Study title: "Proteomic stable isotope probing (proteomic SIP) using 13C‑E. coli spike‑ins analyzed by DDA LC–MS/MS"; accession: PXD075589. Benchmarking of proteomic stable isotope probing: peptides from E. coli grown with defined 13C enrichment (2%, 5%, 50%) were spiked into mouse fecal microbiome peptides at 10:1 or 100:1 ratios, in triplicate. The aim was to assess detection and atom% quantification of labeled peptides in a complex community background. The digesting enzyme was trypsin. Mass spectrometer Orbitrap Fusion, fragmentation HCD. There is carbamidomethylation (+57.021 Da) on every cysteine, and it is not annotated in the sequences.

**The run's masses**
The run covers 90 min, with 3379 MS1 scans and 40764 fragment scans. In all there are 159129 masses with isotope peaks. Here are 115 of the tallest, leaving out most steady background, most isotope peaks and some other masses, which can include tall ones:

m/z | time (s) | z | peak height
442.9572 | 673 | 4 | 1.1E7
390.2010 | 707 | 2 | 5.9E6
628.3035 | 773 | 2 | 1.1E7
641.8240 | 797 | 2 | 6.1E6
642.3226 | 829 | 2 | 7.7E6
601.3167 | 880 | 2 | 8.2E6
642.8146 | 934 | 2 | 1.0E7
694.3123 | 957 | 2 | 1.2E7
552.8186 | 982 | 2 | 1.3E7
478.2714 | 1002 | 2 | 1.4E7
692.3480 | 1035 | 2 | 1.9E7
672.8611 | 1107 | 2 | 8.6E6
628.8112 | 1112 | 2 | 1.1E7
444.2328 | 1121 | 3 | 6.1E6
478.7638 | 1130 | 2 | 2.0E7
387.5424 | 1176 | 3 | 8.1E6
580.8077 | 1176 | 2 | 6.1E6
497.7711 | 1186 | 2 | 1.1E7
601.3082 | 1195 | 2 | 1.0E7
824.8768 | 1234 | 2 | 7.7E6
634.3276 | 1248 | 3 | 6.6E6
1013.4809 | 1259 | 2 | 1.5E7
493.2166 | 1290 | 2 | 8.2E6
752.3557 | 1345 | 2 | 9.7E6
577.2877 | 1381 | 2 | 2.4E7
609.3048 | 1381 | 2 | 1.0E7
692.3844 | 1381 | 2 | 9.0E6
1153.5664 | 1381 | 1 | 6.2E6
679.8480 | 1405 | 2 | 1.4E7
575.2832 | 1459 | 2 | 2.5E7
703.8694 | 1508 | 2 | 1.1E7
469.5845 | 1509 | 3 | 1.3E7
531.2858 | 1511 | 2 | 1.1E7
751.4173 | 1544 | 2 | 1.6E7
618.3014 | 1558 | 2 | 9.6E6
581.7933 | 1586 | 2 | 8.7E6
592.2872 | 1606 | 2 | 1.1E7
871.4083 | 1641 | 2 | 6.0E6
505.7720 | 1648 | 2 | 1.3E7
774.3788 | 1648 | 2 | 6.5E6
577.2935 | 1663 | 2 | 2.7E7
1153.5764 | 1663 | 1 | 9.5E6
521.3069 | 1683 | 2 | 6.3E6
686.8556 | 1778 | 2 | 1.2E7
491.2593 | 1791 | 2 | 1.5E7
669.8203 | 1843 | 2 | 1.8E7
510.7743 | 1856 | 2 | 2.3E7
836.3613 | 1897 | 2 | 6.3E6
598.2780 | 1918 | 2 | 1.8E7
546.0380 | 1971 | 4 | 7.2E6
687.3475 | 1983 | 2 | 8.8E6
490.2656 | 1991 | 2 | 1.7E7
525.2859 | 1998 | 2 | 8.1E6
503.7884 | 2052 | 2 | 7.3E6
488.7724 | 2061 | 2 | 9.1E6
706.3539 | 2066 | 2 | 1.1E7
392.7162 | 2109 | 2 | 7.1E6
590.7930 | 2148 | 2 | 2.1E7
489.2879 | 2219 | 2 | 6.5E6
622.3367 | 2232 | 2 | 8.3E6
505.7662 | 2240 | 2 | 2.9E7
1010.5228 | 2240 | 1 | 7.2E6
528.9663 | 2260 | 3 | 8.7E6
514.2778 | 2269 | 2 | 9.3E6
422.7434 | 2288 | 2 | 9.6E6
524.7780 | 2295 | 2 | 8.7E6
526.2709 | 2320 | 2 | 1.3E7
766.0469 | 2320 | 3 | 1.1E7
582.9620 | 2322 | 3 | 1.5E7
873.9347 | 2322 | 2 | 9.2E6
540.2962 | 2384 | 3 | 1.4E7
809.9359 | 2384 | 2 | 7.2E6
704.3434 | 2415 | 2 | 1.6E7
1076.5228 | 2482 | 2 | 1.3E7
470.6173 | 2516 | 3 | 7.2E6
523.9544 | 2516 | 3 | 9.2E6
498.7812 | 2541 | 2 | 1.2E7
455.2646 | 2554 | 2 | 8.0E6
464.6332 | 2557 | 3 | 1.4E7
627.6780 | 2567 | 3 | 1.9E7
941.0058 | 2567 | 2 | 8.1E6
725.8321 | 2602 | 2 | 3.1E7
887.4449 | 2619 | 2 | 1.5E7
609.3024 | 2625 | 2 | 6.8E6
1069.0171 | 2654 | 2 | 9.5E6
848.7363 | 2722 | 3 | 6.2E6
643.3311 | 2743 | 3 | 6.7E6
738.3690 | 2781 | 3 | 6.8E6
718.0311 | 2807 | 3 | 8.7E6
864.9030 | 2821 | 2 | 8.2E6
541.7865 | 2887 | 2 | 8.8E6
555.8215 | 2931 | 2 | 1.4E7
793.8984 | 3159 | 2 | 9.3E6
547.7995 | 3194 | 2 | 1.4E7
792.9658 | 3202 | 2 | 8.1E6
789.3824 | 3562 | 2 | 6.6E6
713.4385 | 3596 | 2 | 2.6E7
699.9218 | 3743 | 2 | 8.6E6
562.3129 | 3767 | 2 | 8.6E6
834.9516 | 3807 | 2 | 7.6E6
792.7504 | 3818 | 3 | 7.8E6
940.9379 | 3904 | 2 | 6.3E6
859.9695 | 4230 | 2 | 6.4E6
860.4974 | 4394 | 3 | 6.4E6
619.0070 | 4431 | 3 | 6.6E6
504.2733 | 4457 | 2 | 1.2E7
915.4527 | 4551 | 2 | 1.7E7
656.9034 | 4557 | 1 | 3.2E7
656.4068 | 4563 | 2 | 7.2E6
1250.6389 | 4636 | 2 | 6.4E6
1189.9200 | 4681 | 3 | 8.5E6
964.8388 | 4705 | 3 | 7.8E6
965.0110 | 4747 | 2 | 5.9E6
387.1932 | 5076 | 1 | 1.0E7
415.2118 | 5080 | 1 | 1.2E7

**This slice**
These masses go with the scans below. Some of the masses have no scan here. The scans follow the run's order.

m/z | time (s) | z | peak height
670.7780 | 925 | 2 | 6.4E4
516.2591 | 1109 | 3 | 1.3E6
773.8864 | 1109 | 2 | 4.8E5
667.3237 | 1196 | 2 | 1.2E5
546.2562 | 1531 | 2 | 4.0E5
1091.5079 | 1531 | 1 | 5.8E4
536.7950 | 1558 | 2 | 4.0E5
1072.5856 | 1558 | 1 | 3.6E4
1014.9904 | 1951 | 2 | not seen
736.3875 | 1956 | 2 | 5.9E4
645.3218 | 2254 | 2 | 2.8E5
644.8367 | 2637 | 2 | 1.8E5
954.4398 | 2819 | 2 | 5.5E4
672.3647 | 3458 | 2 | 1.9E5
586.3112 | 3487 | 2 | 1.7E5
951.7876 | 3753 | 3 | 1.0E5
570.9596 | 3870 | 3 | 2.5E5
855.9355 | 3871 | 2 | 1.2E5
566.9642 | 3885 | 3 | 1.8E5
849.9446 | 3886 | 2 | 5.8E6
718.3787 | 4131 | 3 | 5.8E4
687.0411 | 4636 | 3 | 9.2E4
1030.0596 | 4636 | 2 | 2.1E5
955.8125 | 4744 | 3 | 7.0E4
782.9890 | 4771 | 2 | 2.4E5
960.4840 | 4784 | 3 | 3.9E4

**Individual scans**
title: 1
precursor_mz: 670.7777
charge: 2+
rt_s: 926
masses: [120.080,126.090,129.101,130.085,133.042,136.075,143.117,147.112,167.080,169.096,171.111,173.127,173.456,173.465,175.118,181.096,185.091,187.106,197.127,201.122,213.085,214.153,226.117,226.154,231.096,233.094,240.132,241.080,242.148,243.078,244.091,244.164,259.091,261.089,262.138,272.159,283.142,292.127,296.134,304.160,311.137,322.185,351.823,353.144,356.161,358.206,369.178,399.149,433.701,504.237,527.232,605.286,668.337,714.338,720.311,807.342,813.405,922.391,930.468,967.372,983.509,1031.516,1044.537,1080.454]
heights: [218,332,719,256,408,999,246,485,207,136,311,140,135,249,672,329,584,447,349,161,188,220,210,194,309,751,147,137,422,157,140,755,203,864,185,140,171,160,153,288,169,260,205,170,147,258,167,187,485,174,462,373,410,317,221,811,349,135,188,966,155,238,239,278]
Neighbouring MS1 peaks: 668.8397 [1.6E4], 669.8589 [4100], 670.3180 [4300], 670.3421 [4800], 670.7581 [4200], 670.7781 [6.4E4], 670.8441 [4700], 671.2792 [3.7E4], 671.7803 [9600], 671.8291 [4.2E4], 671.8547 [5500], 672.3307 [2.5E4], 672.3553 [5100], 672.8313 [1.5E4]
ID: EMICSDTAEER, favoured, 75%
Peak identities: 133.042 imm. C(cam), 175.118 y1, 233.094 a2, 243.078 b2-H2O, 261.089 b2, 304.160 y2, 356.161 b3-H2O, 504.237 y4, 605.286 y5, 720.311 y6, 807.342 y7, 967.372 y8, 1080.454 y9

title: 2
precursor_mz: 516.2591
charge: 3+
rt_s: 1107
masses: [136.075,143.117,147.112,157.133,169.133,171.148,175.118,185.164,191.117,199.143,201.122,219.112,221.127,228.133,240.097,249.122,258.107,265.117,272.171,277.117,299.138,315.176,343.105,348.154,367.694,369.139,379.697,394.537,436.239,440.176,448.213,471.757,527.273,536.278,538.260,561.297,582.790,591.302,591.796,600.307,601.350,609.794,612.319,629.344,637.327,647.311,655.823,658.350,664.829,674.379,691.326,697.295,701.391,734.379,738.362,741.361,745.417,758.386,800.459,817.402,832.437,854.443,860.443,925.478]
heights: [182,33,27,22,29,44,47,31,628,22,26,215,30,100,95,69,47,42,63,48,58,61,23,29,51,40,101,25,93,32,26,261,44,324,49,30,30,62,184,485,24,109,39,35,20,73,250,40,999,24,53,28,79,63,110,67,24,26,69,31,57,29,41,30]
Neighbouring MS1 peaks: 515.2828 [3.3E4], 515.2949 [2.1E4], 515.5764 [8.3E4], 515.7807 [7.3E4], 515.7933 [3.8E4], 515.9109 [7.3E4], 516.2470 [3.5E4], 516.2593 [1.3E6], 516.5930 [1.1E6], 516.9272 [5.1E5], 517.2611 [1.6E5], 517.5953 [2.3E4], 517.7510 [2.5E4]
ID: AFEQEAIESNRPR, secure, 99%
Peak identities: 175.118 y1, 191.117 a2, 219.112 b2, 240.097 internal EQ-H2O, 249.122 internal FE-CO, 258.107 internal EQ, 272.171 y2, 277.117 internal FE, 315.176 y5^2, 348.154 b3, 379.697 y6^2, 436.239 y7^2, 471.757 y8^2, 527.273 y9-H2O^2, 536.278 y9^2, 591.302 y10-H2O^2, 591.796 y10-NH3^2, 600.307 y10^2, 612.319 y5-NH3, 629.344 y5, 655.823 y11-H2O^2, 664.829 y11^2, 738.362 y12^2, 741.361 y6-NH3, 758.386 y6, 854.443 y7-NH3, 925.478 y8-NH3

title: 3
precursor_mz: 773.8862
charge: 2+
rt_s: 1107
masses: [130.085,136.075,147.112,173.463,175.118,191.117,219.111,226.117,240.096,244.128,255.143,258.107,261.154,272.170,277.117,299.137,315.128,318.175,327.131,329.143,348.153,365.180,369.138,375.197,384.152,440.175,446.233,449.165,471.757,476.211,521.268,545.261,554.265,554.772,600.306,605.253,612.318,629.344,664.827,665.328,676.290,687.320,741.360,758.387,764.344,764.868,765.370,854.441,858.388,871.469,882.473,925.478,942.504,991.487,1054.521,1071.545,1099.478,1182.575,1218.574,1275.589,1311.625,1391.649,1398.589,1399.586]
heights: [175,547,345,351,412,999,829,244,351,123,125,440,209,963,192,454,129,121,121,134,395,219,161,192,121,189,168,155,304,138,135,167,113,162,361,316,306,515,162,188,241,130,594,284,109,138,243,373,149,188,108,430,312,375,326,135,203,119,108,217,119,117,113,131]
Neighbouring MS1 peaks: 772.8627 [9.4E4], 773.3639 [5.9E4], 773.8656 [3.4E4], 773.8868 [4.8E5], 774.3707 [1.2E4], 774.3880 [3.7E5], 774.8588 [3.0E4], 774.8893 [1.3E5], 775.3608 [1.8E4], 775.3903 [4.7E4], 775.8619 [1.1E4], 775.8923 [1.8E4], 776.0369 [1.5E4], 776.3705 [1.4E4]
Same neutral mass as scan 2, in a different charge state and at about the same time. Shared peaks include that scan's b3, y1, y2, y5, y6, y8^2, y10^2 and y11^2.
ID: AFEQEAIESNRPR, secure, 99%
Peak identities: 175.118 y1, 191.117 a2, 219.111 b2, 240.096 internal EQ-H2O, 255.143 y2-NH3, 258.107 internal EQ, 272.170 y2, 277.117 internal FE, 329.143 internal QEA, 348.153 b3, 471.757 y8^2, 476.211 b4, 600.306 y10^2, 605.253 b5, 612.318 y5-NH3, 629.344 y5, 664.827 y11^2, 665.328 y11^2 isotope, 676.290 b6, 741.360 y6-NH3, 758.387 y6, 764.868 precursor-H2O^2, 765.370 precursor-NH3^2, 854.441 y7-NH3, 871.469 y7, 925.478 y8-NH3, 942.504 y8, 1054.521 y9-NH3, 1071.545 y9, 1182.575 y10-NH3, 1275.589 b11, 1311.625 y11-NH3

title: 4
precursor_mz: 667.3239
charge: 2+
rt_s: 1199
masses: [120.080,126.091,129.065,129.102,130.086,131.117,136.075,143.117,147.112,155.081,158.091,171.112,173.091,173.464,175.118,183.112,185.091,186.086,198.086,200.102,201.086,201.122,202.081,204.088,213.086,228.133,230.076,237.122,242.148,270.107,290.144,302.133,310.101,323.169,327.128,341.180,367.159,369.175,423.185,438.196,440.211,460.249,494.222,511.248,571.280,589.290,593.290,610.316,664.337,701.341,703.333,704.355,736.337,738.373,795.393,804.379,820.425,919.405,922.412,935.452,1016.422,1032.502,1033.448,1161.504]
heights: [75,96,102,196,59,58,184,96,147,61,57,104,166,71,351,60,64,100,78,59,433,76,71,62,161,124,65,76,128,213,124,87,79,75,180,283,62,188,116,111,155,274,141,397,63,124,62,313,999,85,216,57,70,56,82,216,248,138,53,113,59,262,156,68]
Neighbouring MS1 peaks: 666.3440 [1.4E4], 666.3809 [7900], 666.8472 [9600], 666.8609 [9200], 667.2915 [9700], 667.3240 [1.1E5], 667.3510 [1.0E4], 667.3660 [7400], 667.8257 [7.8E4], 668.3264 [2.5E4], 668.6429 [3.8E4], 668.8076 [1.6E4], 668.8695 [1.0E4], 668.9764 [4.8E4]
ID: AETPDGVPYQTR, secure, 99%
Peak identities: 136.075 imm. Y, 158.091 y1-NH3, 173.091 a2, 175.118 y1, 201.086 b2, 270.107 internal PDG, 302.133 b3, 369.175 internal PDGV, 664.337 y5, 820.425 y7, 935.452 y8, 1032.502 y9

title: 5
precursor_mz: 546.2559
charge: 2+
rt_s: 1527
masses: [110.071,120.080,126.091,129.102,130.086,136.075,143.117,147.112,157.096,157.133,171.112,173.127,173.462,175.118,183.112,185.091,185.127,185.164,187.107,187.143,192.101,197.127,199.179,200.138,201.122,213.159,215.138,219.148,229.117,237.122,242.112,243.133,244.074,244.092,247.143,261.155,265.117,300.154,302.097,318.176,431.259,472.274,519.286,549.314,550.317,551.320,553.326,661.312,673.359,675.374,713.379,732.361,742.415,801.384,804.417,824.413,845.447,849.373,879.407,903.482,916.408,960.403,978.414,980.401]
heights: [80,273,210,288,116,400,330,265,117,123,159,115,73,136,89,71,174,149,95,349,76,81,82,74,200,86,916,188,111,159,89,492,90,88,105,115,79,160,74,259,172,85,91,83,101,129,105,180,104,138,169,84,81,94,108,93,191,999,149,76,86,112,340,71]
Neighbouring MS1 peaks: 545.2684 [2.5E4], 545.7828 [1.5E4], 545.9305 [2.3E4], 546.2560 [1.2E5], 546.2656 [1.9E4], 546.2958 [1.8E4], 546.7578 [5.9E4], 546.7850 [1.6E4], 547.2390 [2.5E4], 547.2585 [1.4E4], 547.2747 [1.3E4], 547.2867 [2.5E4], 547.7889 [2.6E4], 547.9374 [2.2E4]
ID: IEGMDDLGGGK, secure, 99%
Peak identities: 129.102 y1-H2O, 130.086 y1-NH3, 147.112 y1, 187.107 y2-NH3, 215.138 a2, 243.133 b2, 261.155 y3, 300.154 b3, 318.176 y4, 431.259 y5, 661.312 y7, 849.373 y9, 960.403 y10-H2O, 978.414 y10

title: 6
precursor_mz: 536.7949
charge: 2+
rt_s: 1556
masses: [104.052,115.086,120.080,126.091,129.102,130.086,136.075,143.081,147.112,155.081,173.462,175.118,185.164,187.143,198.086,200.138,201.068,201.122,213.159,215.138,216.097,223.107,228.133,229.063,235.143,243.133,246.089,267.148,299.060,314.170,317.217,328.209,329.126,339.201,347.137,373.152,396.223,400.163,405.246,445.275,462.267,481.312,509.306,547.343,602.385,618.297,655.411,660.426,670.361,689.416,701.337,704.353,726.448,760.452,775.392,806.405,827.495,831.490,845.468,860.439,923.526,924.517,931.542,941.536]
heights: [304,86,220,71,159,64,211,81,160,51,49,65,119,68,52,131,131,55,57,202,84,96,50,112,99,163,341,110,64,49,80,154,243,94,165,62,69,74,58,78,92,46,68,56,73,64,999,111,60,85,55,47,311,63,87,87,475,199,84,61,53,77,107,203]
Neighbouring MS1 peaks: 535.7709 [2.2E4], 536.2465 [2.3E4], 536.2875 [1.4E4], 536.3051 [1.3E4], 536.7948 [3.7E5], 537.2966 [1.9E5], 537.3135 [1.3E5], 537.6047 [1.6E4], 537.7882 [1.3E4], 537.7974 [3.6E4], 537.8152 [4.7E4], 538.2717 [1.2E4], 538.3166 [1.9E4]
ID: MNTAPLQGIK, secure, 99%
Peak identities: 104.052 imm. M, 129.102 y1-H2O, 130.086 y1-NH3, 147.112 y1, 198.086 internal NT-H2O, 216.097 internal NT, 229.063 b2-NH3, 246.089 b2, 317.217 y3, 328.209 y6^2, 329.126 b3-H2O, 339.201 internal PLQ, 347.137 b3, 396.223 internal PLQG, 400.163 b4-H2O, 405.246 y8-H2O^2, 445.275 y4, 462.267 y9-H2O^2, 509.306 internal PLQGI, 655.411 y6, 726.448 y7, 827.495 y8, 923.526 y9-H2O, 924.517 y9-NH3, 941.536 y9

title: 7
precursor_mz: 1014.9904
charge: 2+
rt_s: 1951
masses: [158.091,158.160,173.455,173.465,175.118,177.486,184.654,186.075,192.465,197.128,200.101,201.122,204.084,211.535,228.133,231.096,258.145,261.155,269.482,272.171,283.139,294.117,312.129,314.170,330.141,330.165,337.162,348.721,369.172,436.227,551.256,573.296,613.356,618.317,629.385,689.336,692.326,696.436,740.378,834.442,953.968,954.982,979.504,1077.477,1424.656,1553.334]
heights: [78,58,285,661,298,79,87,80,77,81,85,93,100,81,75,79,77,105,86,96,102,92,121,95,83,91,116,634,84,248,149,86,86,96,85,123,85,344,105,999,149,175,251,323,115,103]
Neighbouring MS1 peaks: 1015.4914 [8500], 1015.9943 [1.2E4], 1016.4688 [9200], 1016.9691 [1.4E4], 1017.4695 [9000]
ID: unassigned

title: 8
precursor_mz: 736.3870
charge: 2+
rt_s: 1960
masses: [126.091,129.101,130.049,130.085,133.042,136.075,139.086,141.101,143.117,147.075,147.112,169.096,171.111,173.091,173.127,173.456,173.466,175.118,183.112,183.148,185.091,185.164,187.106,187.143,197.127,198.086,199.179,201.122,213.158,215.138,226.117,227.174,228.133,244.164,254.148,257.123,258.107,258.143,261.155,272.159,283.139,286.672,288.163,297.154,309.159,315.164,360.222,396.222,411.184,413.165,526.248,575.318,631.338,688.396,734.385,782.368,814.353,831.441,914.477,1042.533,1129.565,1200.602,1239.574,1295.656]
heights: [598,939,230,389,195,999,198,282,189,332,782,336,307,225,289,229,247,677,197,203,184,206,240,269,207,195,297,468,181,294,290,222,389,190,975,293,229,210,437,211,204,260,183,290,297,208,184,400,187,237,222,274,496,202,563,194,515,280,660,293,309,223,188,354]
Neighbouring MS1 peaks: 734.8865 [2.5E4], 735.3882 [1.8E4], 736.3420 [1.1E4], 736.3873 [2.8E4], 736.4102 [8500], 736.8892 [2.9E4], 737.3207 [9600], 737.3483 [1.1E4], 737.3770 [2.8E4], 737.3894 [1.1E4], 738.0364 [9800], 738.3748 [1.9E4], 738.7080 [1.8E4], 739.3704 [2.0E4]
ID: ATVASGAPEADIIEK, secure, 99%
Peak identities: 129.101 y1-H2O, 130.085 y1-NH3, 147.112 y1, 173.091 b2, 226.117 internal GAP, 244.164 a3, 254.148 b3-H2O, 258.143 y2-H2O, 272.159 b3, 315.164 internal VASG, 413.165 internal PEAD, 526.248 internal PEADI, 914.477 y8, 1042.533 y10, 1129.565 y11, 1200.602 y12

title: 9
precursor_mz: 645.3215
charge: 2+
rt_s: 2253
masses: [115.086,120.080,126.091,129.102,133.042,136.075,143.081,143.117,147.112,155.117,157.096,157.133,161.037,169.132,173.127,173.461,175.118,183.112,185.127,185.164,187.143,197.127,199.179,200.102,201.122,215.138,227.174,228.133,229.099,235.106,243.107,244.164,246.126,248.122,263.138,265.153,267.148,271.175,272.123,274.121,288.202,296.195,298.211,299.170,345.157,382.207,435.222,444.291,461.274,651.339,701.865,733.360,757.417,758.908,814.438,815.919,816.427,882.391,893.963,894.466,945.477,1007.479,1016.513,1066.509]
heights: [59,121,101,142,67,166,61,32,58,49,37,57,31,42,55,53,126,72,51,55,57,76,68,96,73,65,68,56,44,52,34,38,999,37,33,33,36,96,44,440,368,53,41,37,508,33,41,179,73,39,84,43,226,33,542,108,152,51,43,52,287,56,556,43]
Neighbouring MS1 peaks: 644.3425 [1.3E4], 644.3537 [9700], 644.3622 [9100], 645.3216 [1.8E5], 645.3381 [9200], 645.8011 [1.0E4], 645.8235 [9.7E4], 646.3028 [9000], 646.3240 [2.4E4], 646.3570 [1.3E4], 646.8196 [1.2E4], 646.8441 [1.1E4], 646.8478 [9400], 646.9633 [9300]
ID: CIAMGPTDGLVR, secure, 98%
Peak identities: 133.042 a1, 157.133 internal IA-CO, 175.118 y1, 185.127 internal IA, 246.126 a2, 274.121 b2, 345.157 b3, 444.291 y4, 757.417 y7, 814.438 y8, 945.477 y9, 1016.513 y10

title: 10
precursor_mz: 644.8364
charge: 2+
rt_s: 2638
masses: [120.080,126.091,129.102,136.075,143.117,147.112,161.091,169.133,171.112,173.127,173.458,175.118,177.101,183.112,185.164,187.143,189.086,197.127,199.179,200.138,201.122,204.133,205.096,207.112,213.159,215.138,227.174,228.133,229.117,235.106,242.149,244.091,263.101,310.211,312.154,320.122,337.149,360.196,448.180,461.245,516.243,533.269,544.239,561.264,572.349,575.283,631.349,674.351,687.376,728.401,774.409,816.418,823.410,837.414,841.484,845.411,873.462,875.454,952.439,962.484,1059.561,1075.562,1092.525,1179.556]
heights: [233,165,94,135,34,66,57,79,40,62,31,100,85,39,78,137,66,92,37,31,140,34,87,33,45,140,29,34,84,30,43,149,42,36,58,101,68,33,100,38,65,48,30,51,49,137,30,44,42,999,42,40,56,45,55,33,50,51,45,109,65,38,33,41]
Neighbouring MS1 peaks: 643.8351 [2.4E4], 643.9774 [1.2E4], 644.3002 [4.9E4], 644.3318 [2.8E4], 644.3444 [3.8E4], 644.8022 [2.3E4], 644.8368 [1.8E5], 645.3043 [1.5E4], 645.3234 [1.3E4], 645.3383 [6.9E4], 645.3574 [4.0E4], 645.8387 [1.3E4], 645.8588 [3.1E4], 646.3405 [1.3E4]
ID: GFDQIPGLASQR, secure, 99%
Peak identities: 120.080 imm. F, 175.118 y1, 177.101 a2, 205.096 b2, 242.149 internal GLA, 320.122 b3, 448.180 b4, 461.245 y4, 533.269 a5, 544.239 b5-NH3, 561.264 b5, 631.349 y6, 728.401 y7, 841.484 y8

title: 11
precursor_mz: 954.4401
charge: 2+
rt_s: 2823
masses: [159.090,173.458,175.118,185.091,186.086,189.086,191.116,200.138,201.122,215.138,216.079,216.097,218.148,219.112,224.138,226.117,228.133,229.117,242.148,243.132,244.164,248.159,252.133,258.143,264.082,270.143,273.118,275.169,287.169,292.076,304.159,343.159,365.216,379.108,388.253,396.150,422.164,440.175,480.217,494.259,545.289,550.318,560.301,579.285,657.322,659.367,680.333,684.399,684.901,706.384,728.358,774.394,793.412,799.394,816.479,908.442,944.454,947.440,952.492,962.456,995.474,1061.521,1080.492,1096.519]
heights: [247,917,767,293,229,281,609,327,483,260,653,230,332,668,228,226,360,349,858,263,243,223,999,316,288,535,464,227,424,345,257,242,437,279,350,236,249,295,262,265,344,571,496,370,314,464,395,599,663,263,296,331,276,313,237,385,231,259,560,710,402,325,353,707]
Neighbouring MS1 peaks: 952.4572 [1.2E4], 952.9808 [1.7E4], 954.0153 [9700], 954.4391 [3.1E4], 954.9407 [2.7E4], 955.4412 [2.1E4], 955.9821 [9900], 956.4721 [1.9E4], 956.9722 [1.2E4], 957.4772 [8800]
ID: QGSTTDEQVYAAYEFAK, secure, 99%
Peak identities: 186.086 b2, 200.138 y2-H2O, 201.122 y2-NH3, 218.148 y2, 273.118 b3, 365.216 y3, 494.259 y4, 657.322 y5, 728.358 y6, 799.394 y7, 944.454 y8-H2O, 962.456 y8, 1061.521 y9

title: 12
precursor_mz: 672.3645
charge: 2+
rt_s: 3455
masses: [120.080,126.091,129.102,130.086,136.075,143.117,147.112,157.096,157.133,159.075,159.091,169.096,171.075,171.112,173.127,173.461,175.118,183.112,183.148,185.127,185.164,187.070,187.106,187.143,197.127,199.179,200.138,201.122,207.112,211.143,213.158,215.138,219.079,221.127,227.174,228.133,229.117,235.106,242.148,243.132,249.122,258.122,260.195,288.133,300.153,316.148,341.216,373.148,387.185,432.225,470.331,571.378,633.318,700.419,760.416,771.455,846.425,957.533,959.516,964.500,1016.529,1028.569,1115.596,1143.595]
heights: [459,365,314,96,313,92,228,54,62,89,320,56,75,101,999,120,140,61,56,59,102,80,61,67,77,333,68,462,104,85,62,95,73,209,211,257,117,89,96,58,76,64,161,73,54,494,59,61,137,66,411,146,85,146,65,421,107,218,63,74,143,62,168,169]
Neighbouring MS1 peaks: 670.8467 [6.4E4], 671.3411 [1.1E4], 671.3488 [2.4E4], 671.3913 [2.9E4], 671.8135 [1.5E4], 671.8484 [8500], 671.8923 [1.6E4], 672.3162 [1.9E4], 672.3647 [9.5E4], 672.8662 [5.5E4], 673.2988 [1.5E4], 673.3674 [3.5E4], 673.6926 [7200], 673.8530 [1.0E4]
ID: SIDAWAETPILK, secure, 99%
Peak identities: 129.102 y1-H2O, 130.086 y1-NH3, 147.112 y1, 159.075 internal DA-CO, 159.091 imm. W, 173.127 a2, 183.112 b2-H2O, 183.148 internal PI-CO, 187.070 internal DA, 199.179 internal IL-CO, 201.122 b2, 211.143 internal PI, 227.174 internal IL, 229.117 internal ID, 258.122 internal AW, 260.195 y2, 300.153 internal IDA, 316.148 b3, 373.148 internal DAW, 387.185 b4, 470.331 y4, 571.378 y5, 700.419 y6, 771.455 y7, 957.533 y8, 1028.569 y9, 1143.595 y10

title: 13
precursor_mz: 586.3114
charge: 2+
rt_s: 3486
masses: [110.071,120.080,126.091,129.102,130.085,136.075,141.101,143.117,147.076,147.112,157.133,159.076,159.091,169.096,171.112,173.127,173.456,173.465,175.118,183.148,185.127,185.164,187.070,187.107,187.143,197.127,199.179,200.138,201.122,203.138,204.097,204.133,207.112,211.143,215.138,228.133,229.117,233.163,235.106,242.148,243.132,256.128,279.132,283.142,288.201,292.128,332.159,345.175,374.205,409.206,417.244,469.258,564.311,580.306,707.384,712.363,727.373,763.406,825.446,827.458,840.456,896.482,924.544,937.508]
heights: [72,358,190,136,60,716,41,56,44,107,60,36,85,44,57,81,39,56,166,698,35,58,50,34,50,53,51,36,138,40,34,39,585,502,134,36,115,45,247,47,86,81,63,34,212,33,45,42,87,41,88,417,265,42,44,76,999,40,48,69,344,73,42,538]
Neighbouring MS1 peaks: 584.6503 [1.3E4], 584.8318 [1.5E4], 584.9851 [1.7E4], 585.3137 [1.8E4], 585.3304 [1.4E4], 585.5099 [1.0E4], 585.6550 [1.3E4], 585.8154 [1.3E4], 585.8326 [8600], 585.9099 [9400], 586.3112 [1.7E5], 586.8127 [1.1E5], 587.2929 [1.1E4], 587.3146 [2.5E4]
ID: YAPIYFELR, secure, 99%
Peak identities: 120.080 imm. F, 136.075 imm. Y, 141.101 internal AP-CO, 169.096 internal AP, 175.118 y1, 183.148 internal PI-CO, 207.112 a2, 211.143 internal PI, 215.138 internal EL-CO, 235.106 b2, 243.132 internal EL, 288.201 y2, 332.159 b3, 374.205 internal PIY, 417.244 y3, 469.258 y7^2, 564.311 y4, 727.373 y5, 840.456 y6, 937.508 y7

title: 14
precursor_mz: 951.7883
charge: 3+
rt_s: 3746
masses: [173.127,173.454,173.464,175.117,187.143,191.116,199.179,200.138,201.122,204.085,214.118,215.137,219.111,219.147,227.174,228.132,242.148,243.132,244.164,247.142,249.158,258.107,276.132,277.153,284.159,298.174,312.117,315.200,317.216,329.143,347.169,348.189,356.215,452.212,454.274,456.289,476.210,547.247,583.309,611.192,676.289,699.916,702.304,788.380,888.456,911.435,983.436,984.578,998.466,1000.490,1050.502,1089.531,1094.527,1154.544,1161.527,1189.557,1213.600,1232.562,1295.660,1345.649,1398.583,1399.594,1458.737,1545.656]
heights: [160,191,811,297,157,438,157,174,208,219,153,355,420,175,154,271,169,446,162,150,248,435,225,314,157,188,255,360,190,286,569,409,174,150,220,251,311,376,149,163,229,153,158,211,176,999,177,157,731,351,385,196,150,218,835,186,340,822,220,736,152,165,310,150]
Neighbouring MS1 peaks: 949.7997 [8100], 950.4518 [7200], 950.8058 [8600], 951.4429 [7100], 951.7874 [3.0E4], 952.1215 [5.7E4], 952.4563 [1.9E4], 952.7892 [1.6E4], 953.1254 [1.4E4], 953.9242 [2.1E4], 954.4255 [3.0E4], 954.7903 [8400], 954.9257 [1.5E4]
ID: AFQEAESYDGPSLIIAYSPCAEHGIK, secure, 99%
Peak identities: 173.127 internal SL-CO, 191.116 a2, 199.179 internal LI-CO, 201.122 internal SL, 219.111 b2, 227.174 internal LI, 258.107 internal QE, 276.132 internal FQ, 298.174 internal PSL, 317.216 y3, 329.143 internal QEA, 347.169 b3, 348.189 internal IAY, 454.274 y4, 476.210 b4, 547.247 b5, 583.309 y5, 676.289 b6, 911.435 y8, 998.466 y9, 1089.531 y20^2, 1161.527 y10, 1189.557 y22^2, 1232.562 y11, 1345.649 y12, 1458.737 y13

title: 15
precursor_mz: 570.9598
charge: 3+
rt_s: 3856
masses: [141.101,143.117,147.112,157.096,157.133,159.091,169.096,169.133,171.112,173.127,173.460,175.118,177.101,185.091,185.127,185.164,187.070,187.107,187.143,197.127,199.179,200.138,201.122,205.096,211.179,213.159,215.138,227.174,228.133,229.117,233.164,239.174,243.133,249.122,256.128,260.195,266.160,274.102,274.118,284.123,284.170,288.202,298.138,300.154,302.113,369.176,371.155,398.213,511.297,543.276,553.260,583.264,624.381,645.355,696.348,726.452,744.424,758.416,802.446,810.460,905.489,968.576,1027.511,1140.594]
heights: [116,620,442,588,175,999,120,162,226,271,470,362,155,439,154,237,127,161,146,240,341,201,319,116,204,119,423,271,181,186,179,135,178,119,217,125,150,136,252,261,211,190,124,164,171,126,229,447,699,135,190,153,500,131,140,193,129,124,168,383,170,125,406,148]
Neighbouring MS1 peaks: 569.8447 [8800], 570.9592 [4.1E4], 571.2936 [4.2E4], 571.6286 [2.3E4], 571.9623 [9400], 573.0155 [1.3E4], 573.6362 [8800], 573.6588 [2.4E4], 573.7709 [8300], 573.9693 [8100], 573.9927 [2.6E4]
ID: SPADSILGCWIINHK, secure, 99%
Peak identities: 147.112 y1, 157.096 a2, 159.091 imm. W, 185.091 b2, 228.133 a3, 256.128 b3, 266.160 y2-H2O, 274.102 internal ADS, 284.123 internal PAD, 284.170 y2, 371.155 b4, 398.213 y3, 511.297 y4, 553.260 b6-H2O, 624.381 y5, 810.460 y6, 1027.511 y8, 1140.594 y9

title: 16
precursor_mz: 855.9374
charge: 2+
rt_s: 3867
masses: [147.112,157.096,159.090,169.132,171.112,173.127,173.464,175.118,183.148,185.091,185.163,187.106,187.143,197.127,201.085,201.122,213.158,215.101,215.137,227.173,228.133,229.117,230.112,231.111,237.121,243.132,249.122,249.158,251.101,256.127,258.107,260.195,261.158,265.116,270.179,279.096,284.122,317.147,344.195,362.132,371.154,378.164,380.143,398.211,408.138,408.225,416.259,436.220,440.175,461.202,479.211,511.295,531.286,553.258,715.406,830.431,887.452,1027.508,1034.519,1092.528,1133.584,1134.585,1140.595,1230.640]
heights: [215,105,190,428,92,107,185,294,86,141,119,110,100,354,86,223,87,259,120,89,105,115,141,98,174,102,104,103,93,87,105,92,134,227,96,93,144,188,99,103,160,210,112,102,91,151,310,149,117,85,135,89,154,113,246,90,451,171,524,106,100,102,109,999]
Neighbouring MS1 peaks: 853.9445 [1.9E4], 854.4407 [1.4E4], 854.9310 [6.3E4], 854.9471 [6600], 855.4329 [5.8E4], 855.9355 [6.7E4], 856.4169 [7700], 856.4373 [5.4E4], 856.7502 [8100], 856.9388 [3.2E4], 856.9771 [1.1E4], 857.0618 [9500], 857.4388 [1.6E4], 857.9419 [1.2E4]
The same neutral mass as scan 15, in a different charge state and at about the same time. Recurring here: scan 15's b2, b3, b4, y1, y3, y4, y8 and y9.
ID: SPADSILGCWIINHK, secure, 99%
Peak identities: 147.112 y1, 157.096 a2, 159.090 imm. W, 185.091 b2, 228.133 a3, 256.127 b3, 371.154 b4, 398.211 y3, 440.175 b5-H2O, 511.295 y4, 553.258 b6-H2O, 1027.508 y8, 1140.595 y9

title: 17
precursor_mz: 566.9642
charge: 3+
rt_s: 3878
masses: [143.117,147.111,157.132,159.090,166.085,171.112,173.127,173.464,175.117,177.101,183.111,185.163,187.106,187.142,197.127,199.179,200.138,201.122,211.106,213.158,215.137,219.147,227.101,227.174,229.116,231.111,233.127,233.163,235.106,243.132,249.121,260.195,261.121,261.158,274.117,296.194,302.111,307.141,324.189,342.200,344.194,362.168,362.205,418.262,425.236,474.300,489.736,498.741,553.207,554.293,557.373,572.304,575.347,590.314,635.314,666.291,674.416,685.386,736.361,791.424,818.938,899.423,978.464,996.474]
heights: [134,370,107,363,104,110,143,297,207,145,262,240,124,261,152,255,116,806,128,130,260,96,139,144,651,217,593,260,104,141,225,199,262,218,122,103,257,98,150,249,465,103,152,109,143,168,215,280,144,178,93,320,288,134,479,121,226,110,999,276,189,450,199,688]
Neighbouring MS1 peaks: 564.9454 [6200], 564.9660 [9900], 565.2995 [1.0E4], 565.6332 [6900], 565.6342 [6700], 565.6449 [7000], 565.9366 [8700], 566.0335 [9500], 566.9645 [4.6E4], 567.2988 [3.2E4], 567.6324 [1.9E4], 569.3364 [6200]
ID: EVIFTIPYTGCGTIK, secure, 99%
Peak identities: 147.111 y1, 185.163 internal VI-CO, 187.142 internal TI-CO, 197.127 internal TI-H2O, 201.122 a2, 211.106 b2-H2O, 213.158 internal VI, 215.137 internal TI, 229.116 b2, 231.111 internal FT-H2O, 233.127 internal PY-CO, 233.163 internal IF-CO, 249.121 internal FT, 260.195 y2, 261.121 internal PY, 261.158 internal IF, 324.189 b3-H2O, 342.200 b3, 344.194 internal IFT-H2O, 362.168 internal PYT, 362.205 internal IFT, 418.262 y4, 489.736 y9-H2O^2, 498.741 y9^2, 572.304 b5-H2O, 590.314 b5, 635.314 y6, 685.386 b6-H2O, 736.361 y7, 899.423 y8, 978.464 y9-H2O, 996.474 y9

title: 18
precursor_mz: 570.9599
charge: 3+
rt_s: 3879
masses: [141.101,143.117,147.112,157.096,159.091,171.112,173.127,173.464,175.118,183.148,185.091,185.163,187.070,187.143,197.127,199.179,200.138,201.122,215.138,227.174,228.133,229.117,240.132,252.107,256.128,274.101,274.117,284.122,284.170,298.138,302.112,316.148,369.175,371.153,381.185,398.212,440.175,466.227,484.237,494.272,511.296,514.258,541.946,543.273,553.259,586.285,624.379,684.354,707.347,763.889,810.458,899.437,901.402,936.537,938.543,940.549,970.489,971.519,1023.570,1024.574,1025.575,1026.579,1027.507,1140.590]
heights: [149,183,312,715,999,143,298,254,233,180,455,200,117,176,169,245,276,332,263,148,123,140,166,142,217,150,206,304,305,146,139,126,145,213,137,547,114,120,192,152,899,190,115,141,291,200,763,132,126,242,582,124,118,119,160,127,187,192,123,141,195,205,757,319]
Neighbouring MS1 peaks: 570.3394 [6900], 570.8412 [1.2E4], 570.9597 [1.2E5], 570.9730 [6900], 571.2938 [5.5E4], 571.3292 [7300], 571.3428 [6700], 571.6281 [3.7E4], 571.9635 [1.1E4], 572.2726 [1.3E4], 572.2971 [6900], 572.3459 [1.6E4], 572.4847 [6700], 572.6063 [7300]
Same precursor as scan 15 and at about the same time. The peaks in common include that scan's y1, y2, y3, y4, y5, y6, y8 and y9.
ID: SPADSILGCWIINHK, secure, 99%
Peak identities: 143.117 internal LG-CO, 147.112 y1, 157.096 a2, 159.091 imm. W, 171.112 internal LG, 173.127 internal SI-CO, 185.091 b2, 187.070 internal AD, 199.179 internal IL-CO, 201.122 internal SI, 227.174 internal IL, 228.133 a3, 252.107 internal NH, 256.128 b3, 274.101 internal ADS, 284.122 internal PAD, 284.170 y2, 298.138 internal DSI-H2O, 316.148 internal DSI, 371.153 b4, 381.185 y3-NH3, 398.212 y3, 440.175 b5-H2O, 484.237 internal PADSI, 494.272 y4-NH3, 511.296 y4, 514.258 y8^2, 541.946 y14^3, 553.259 b6-H2O, 624.379 y5, 684.354 b7, 763.889 y13^2, 810.458 y6, 901.402 b9, 970.489 y7, 1027.507 y8, 1140.590 y9

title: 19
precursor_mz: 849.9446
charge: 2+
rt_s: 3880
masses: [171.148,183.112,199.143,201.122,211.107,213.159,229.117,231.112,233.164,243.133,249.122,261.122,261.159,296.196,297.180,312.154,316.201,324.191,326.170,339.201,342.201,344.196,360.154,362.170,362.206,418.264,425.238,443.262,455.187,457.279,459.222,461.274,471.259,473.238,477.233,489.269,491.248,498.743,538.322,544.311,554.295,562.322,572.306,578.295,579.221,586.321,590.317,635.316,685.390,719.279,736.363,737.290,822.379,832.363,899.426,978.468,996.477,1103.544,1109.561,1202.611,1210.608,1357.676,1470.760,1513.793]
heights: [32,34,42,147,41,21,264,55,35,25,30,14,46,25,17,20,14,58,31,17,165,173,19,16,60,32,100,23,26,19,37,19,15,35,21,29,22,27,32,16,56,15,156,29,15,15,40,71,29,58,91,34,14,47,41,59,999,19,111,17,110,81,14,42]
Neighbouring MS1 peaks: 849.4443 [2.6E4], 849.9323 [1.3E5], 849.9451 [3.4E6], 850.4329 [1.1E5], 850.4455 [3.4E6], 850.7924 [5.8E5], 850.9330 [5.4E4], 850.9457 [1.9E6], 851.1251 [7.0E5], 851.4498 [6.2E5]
Same neutral mass as scan 17, at another charge and at about the same time. Shared peaks include scan 17's b3, b5, y4, y6, y7, y8, y9 and y9^2.
ID: EVIFTIPYTGCGTIK, secure, 99%
Peak identities: 201.122 a2, 211.107 b2-H2O, 213.159 internal VI, 229.117 b2, 231.112 internal FT-H2O, 233.164 internal IF-CO, 249.122 internal FT, 261.122 internal PY, 261.159 internal IF, 324.191 b3-H2O, 342.201 b3, 344.196 internal IFT-H2O, 362.170 internal PYT, 362.206 internal IFT, 418.264 y4, 461.274 a4, 471.259 b4-H2O, 489.269 b4, 498.743 y9^2, 562.322 a5, 572.306 b5-H2O, 578.295 y5, 579.221 internal PYTGC, 590.317 b5, 635.316 y6, 685.390 b6-H2O, 736.363 y7, 899.426 y8, 978.468 y9-H2O, 996.477 y9, 1109.561 y10, 1210.608 y11, 1357.676 y12, 1470.760 y13

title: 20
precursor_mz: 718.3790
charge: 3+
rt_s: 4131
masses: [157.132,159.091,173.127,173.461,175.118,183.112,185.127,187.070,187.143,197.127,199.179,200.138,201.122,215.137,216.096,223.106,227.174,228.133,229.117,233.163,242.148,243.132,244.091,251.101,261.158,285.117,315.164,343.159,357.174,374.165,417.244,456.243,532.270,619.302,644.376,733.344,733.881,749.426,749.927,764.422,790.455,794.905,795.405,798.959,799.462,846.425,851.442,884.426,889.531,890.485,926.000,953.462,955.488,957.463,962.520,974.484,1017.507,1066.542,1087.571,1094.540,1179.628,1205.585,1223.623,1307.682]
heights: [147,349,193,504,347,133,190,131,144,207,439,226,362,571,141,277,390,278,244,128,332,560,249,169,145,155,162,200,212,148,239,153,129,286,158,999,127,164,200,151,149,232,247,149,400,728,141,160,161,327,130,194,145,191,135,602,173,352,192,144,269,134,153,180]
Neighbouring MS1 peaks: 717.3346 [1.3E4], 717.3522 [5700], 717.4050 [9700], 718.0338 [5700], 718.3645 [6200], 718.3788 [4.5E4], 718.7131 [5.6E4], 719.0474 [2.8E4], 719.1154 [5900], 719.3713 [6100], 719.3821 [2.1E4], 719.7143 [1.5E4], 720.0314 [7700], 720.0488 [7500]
ID: SSQATIVHELIQINSDIER, secure, 99%
Peak identities: 175.118 y1, 285.117 b3-H2O, 315.164 internal INS, 374.165 b4, 417.244 y3, 532.270 y4, 619.302 y5, 733.344 y6, 733.881 y12^2, 846.425 y7, 890.485 y15^2, 926.000 y16^2, 953.462 b9, 957.463 y8-NH3, 974.484 y8, 1066.542 b10, 1087.571 y9, 1179.628 b11, 1307.682 b12

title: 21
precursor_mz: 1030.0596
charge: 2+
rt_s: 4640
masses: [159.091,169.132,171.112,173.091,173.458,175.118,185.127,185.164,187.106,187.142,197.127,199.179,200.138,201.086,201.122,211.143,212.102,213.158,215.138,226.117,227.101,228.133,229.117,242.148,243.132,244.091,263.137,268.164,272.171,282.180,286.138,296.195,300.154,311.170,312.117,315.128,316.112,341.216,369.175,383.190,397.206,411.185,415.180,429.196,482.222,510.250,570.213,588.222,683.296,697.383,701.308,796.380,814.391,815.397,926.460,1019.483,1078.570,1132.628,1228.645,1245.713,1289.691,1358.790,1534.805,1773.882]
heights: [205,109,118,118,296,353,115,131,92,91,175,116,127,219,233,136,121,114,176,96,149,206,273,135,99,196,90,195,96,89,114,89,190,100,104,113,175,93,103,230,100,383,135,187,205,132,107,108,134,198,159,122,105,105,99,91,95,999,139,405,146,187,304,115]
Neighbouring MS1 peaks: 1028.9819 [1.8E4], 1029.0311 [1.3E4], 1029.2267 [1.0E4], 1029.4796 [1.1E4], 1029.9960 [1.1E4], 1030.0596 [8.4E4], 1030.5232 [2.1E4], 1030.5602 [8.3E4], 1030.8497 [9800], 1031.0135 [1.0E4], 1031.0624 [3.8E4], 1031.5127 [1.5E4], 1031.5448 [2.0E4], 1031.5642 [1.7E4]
ID: TADQGDLIIPVVITVYADR, probable, 90%
Peak identities: 173.091 b2, 175.118 y1, 286.138 internal GDL, 296.195 internal PVV, 315.128 internal ADQ, 570.213 b6-H2O, 588.222 b6, 683.296 b7-H2O, 701.308 b7, 796.380 b8-H2O, 814.391 b8, 815.397 b8 isotope, 1132.628 y10, 1245.713 y11, 1358.790 y12

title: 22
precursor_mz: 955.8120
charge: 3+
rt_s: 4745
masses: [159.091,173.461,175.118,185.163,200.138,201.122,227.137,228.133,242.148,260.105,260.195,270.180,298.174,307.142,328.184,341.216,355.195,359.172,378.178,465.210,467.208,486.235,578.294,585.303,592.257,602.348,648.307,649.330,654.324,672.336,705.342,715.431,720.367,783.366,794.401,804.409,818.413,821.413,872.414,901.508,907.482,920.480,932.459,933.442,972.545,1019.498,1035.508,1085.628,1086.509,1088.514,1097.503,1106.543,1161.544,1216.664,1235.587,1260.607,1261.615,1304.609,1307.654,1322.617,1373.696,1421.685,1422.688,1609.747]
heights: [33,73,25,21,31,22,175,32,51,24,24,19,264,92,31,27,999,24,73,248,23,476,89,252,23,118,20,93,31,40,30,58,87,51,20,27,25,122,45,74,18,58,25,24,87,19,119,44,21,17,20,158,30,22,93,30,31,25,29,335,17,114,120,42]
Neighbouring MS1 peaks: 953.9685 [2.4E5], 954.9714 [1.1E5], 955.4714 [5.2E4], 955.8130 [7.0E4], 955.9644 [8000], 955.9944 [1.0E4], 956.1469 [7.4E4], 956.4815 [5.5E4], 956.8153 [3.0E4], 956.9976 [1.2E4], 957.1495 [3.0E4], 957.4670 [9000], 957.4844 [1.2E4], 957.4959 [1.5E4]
ID: VIDFTEVQSGPSCTQMLAWLGADVIK, probable, 90%
Peak identities: 159.091 imm. W, 185.163 a2, 260.195 y2, 328.184 b3, 602.348 y6, 705.342 b6, 715.431 y7, 794.401 y14-H2O^2, 804.409 b7, 901.508 y8, 932.459 b8, 972.545 y9, 1019.498 b9, 1085.628 y10, 1216.664 y11, 1260.607 b12, 1261.615 b12 isotope

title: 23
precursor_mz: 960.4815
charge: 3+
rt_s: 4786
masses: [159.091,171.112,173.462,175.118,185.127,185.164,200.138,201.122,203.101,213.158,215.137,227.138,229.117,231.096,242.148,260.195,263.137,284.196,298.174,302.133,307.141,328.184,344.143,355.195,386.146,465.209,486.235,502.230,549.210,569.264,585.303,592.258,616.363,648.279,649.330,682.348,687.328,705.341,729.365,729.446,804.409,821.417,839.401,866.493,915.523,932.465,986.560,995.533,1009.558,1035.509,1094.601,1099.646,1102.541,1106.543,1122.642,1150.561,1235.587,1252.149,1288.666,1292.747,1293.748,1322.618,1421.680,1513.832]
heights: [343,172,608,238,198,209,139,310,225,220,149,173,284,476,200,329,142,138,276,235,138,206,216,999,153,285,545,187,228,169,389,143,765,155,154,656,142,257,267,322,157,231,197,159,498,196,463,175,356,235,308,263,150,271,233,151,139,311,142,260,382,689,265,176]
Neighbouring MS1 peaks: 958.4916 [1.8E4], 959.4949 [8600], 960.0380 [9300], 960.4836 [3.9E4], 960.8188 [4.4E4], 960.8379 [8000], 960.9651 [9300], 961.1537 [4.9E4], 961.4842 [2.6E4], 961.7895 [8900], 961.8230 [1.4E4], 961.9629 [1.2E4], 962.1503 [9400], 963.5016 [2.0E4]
ID: unknown

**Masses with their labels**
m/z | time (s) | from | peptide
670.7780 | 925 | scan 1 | EMICSDTAEER (uncertain)
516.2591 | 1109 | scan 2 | AFEQEAIESNRPR
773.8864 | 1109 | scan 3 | AFEQEAIESNRPR
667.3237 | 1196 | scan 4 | AETPDGVPYQTR
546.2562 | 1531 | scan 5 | IEGMDDLGGGK
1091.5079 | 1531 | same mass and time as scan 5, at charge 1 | IEGMDDLGGGK
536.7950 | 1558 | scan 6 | MNTAPLQGIK
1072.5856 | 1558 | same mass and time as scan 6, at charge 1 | MNTAPLQGIK
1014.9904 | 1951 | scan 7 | unassigned
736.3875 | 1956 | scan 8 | ATVASGAPEADIIEK
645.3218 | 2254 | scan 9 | CIAMGPTDGLVR
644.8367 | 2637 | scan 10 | GFDQIPGLASQR
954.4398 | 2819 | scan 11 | QGSTTDEQVYAAYEFAK
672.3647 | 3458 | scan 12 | SIDAWAETPILK
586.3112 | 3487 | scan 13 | YAPIYFELR
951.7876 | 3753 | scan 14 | AFQEAESYDGPSLIIAYSPCAEHGIK
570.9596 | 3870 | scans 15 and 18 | SPADSILGCWIINHK
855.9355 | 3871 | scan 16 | SPADSILGCWIINHK
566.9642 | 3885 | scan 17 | EVIFTIPYTGCGTIK
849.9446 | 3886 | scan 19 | EVIFTIPYTGCGTIK
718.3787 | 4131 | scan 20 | SSQATIVHELIQINSDIER
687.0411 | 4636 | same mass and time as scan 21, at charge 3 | TADQGDLIIPVVITVYADR
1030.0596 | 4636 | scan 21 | TADQGDLIIPVVITVYADR
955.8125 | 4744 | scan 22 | VIDFTEVQSGPSCTQMLAWLGADVIK
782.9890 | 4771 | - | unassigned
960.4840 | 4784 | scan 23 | unassigned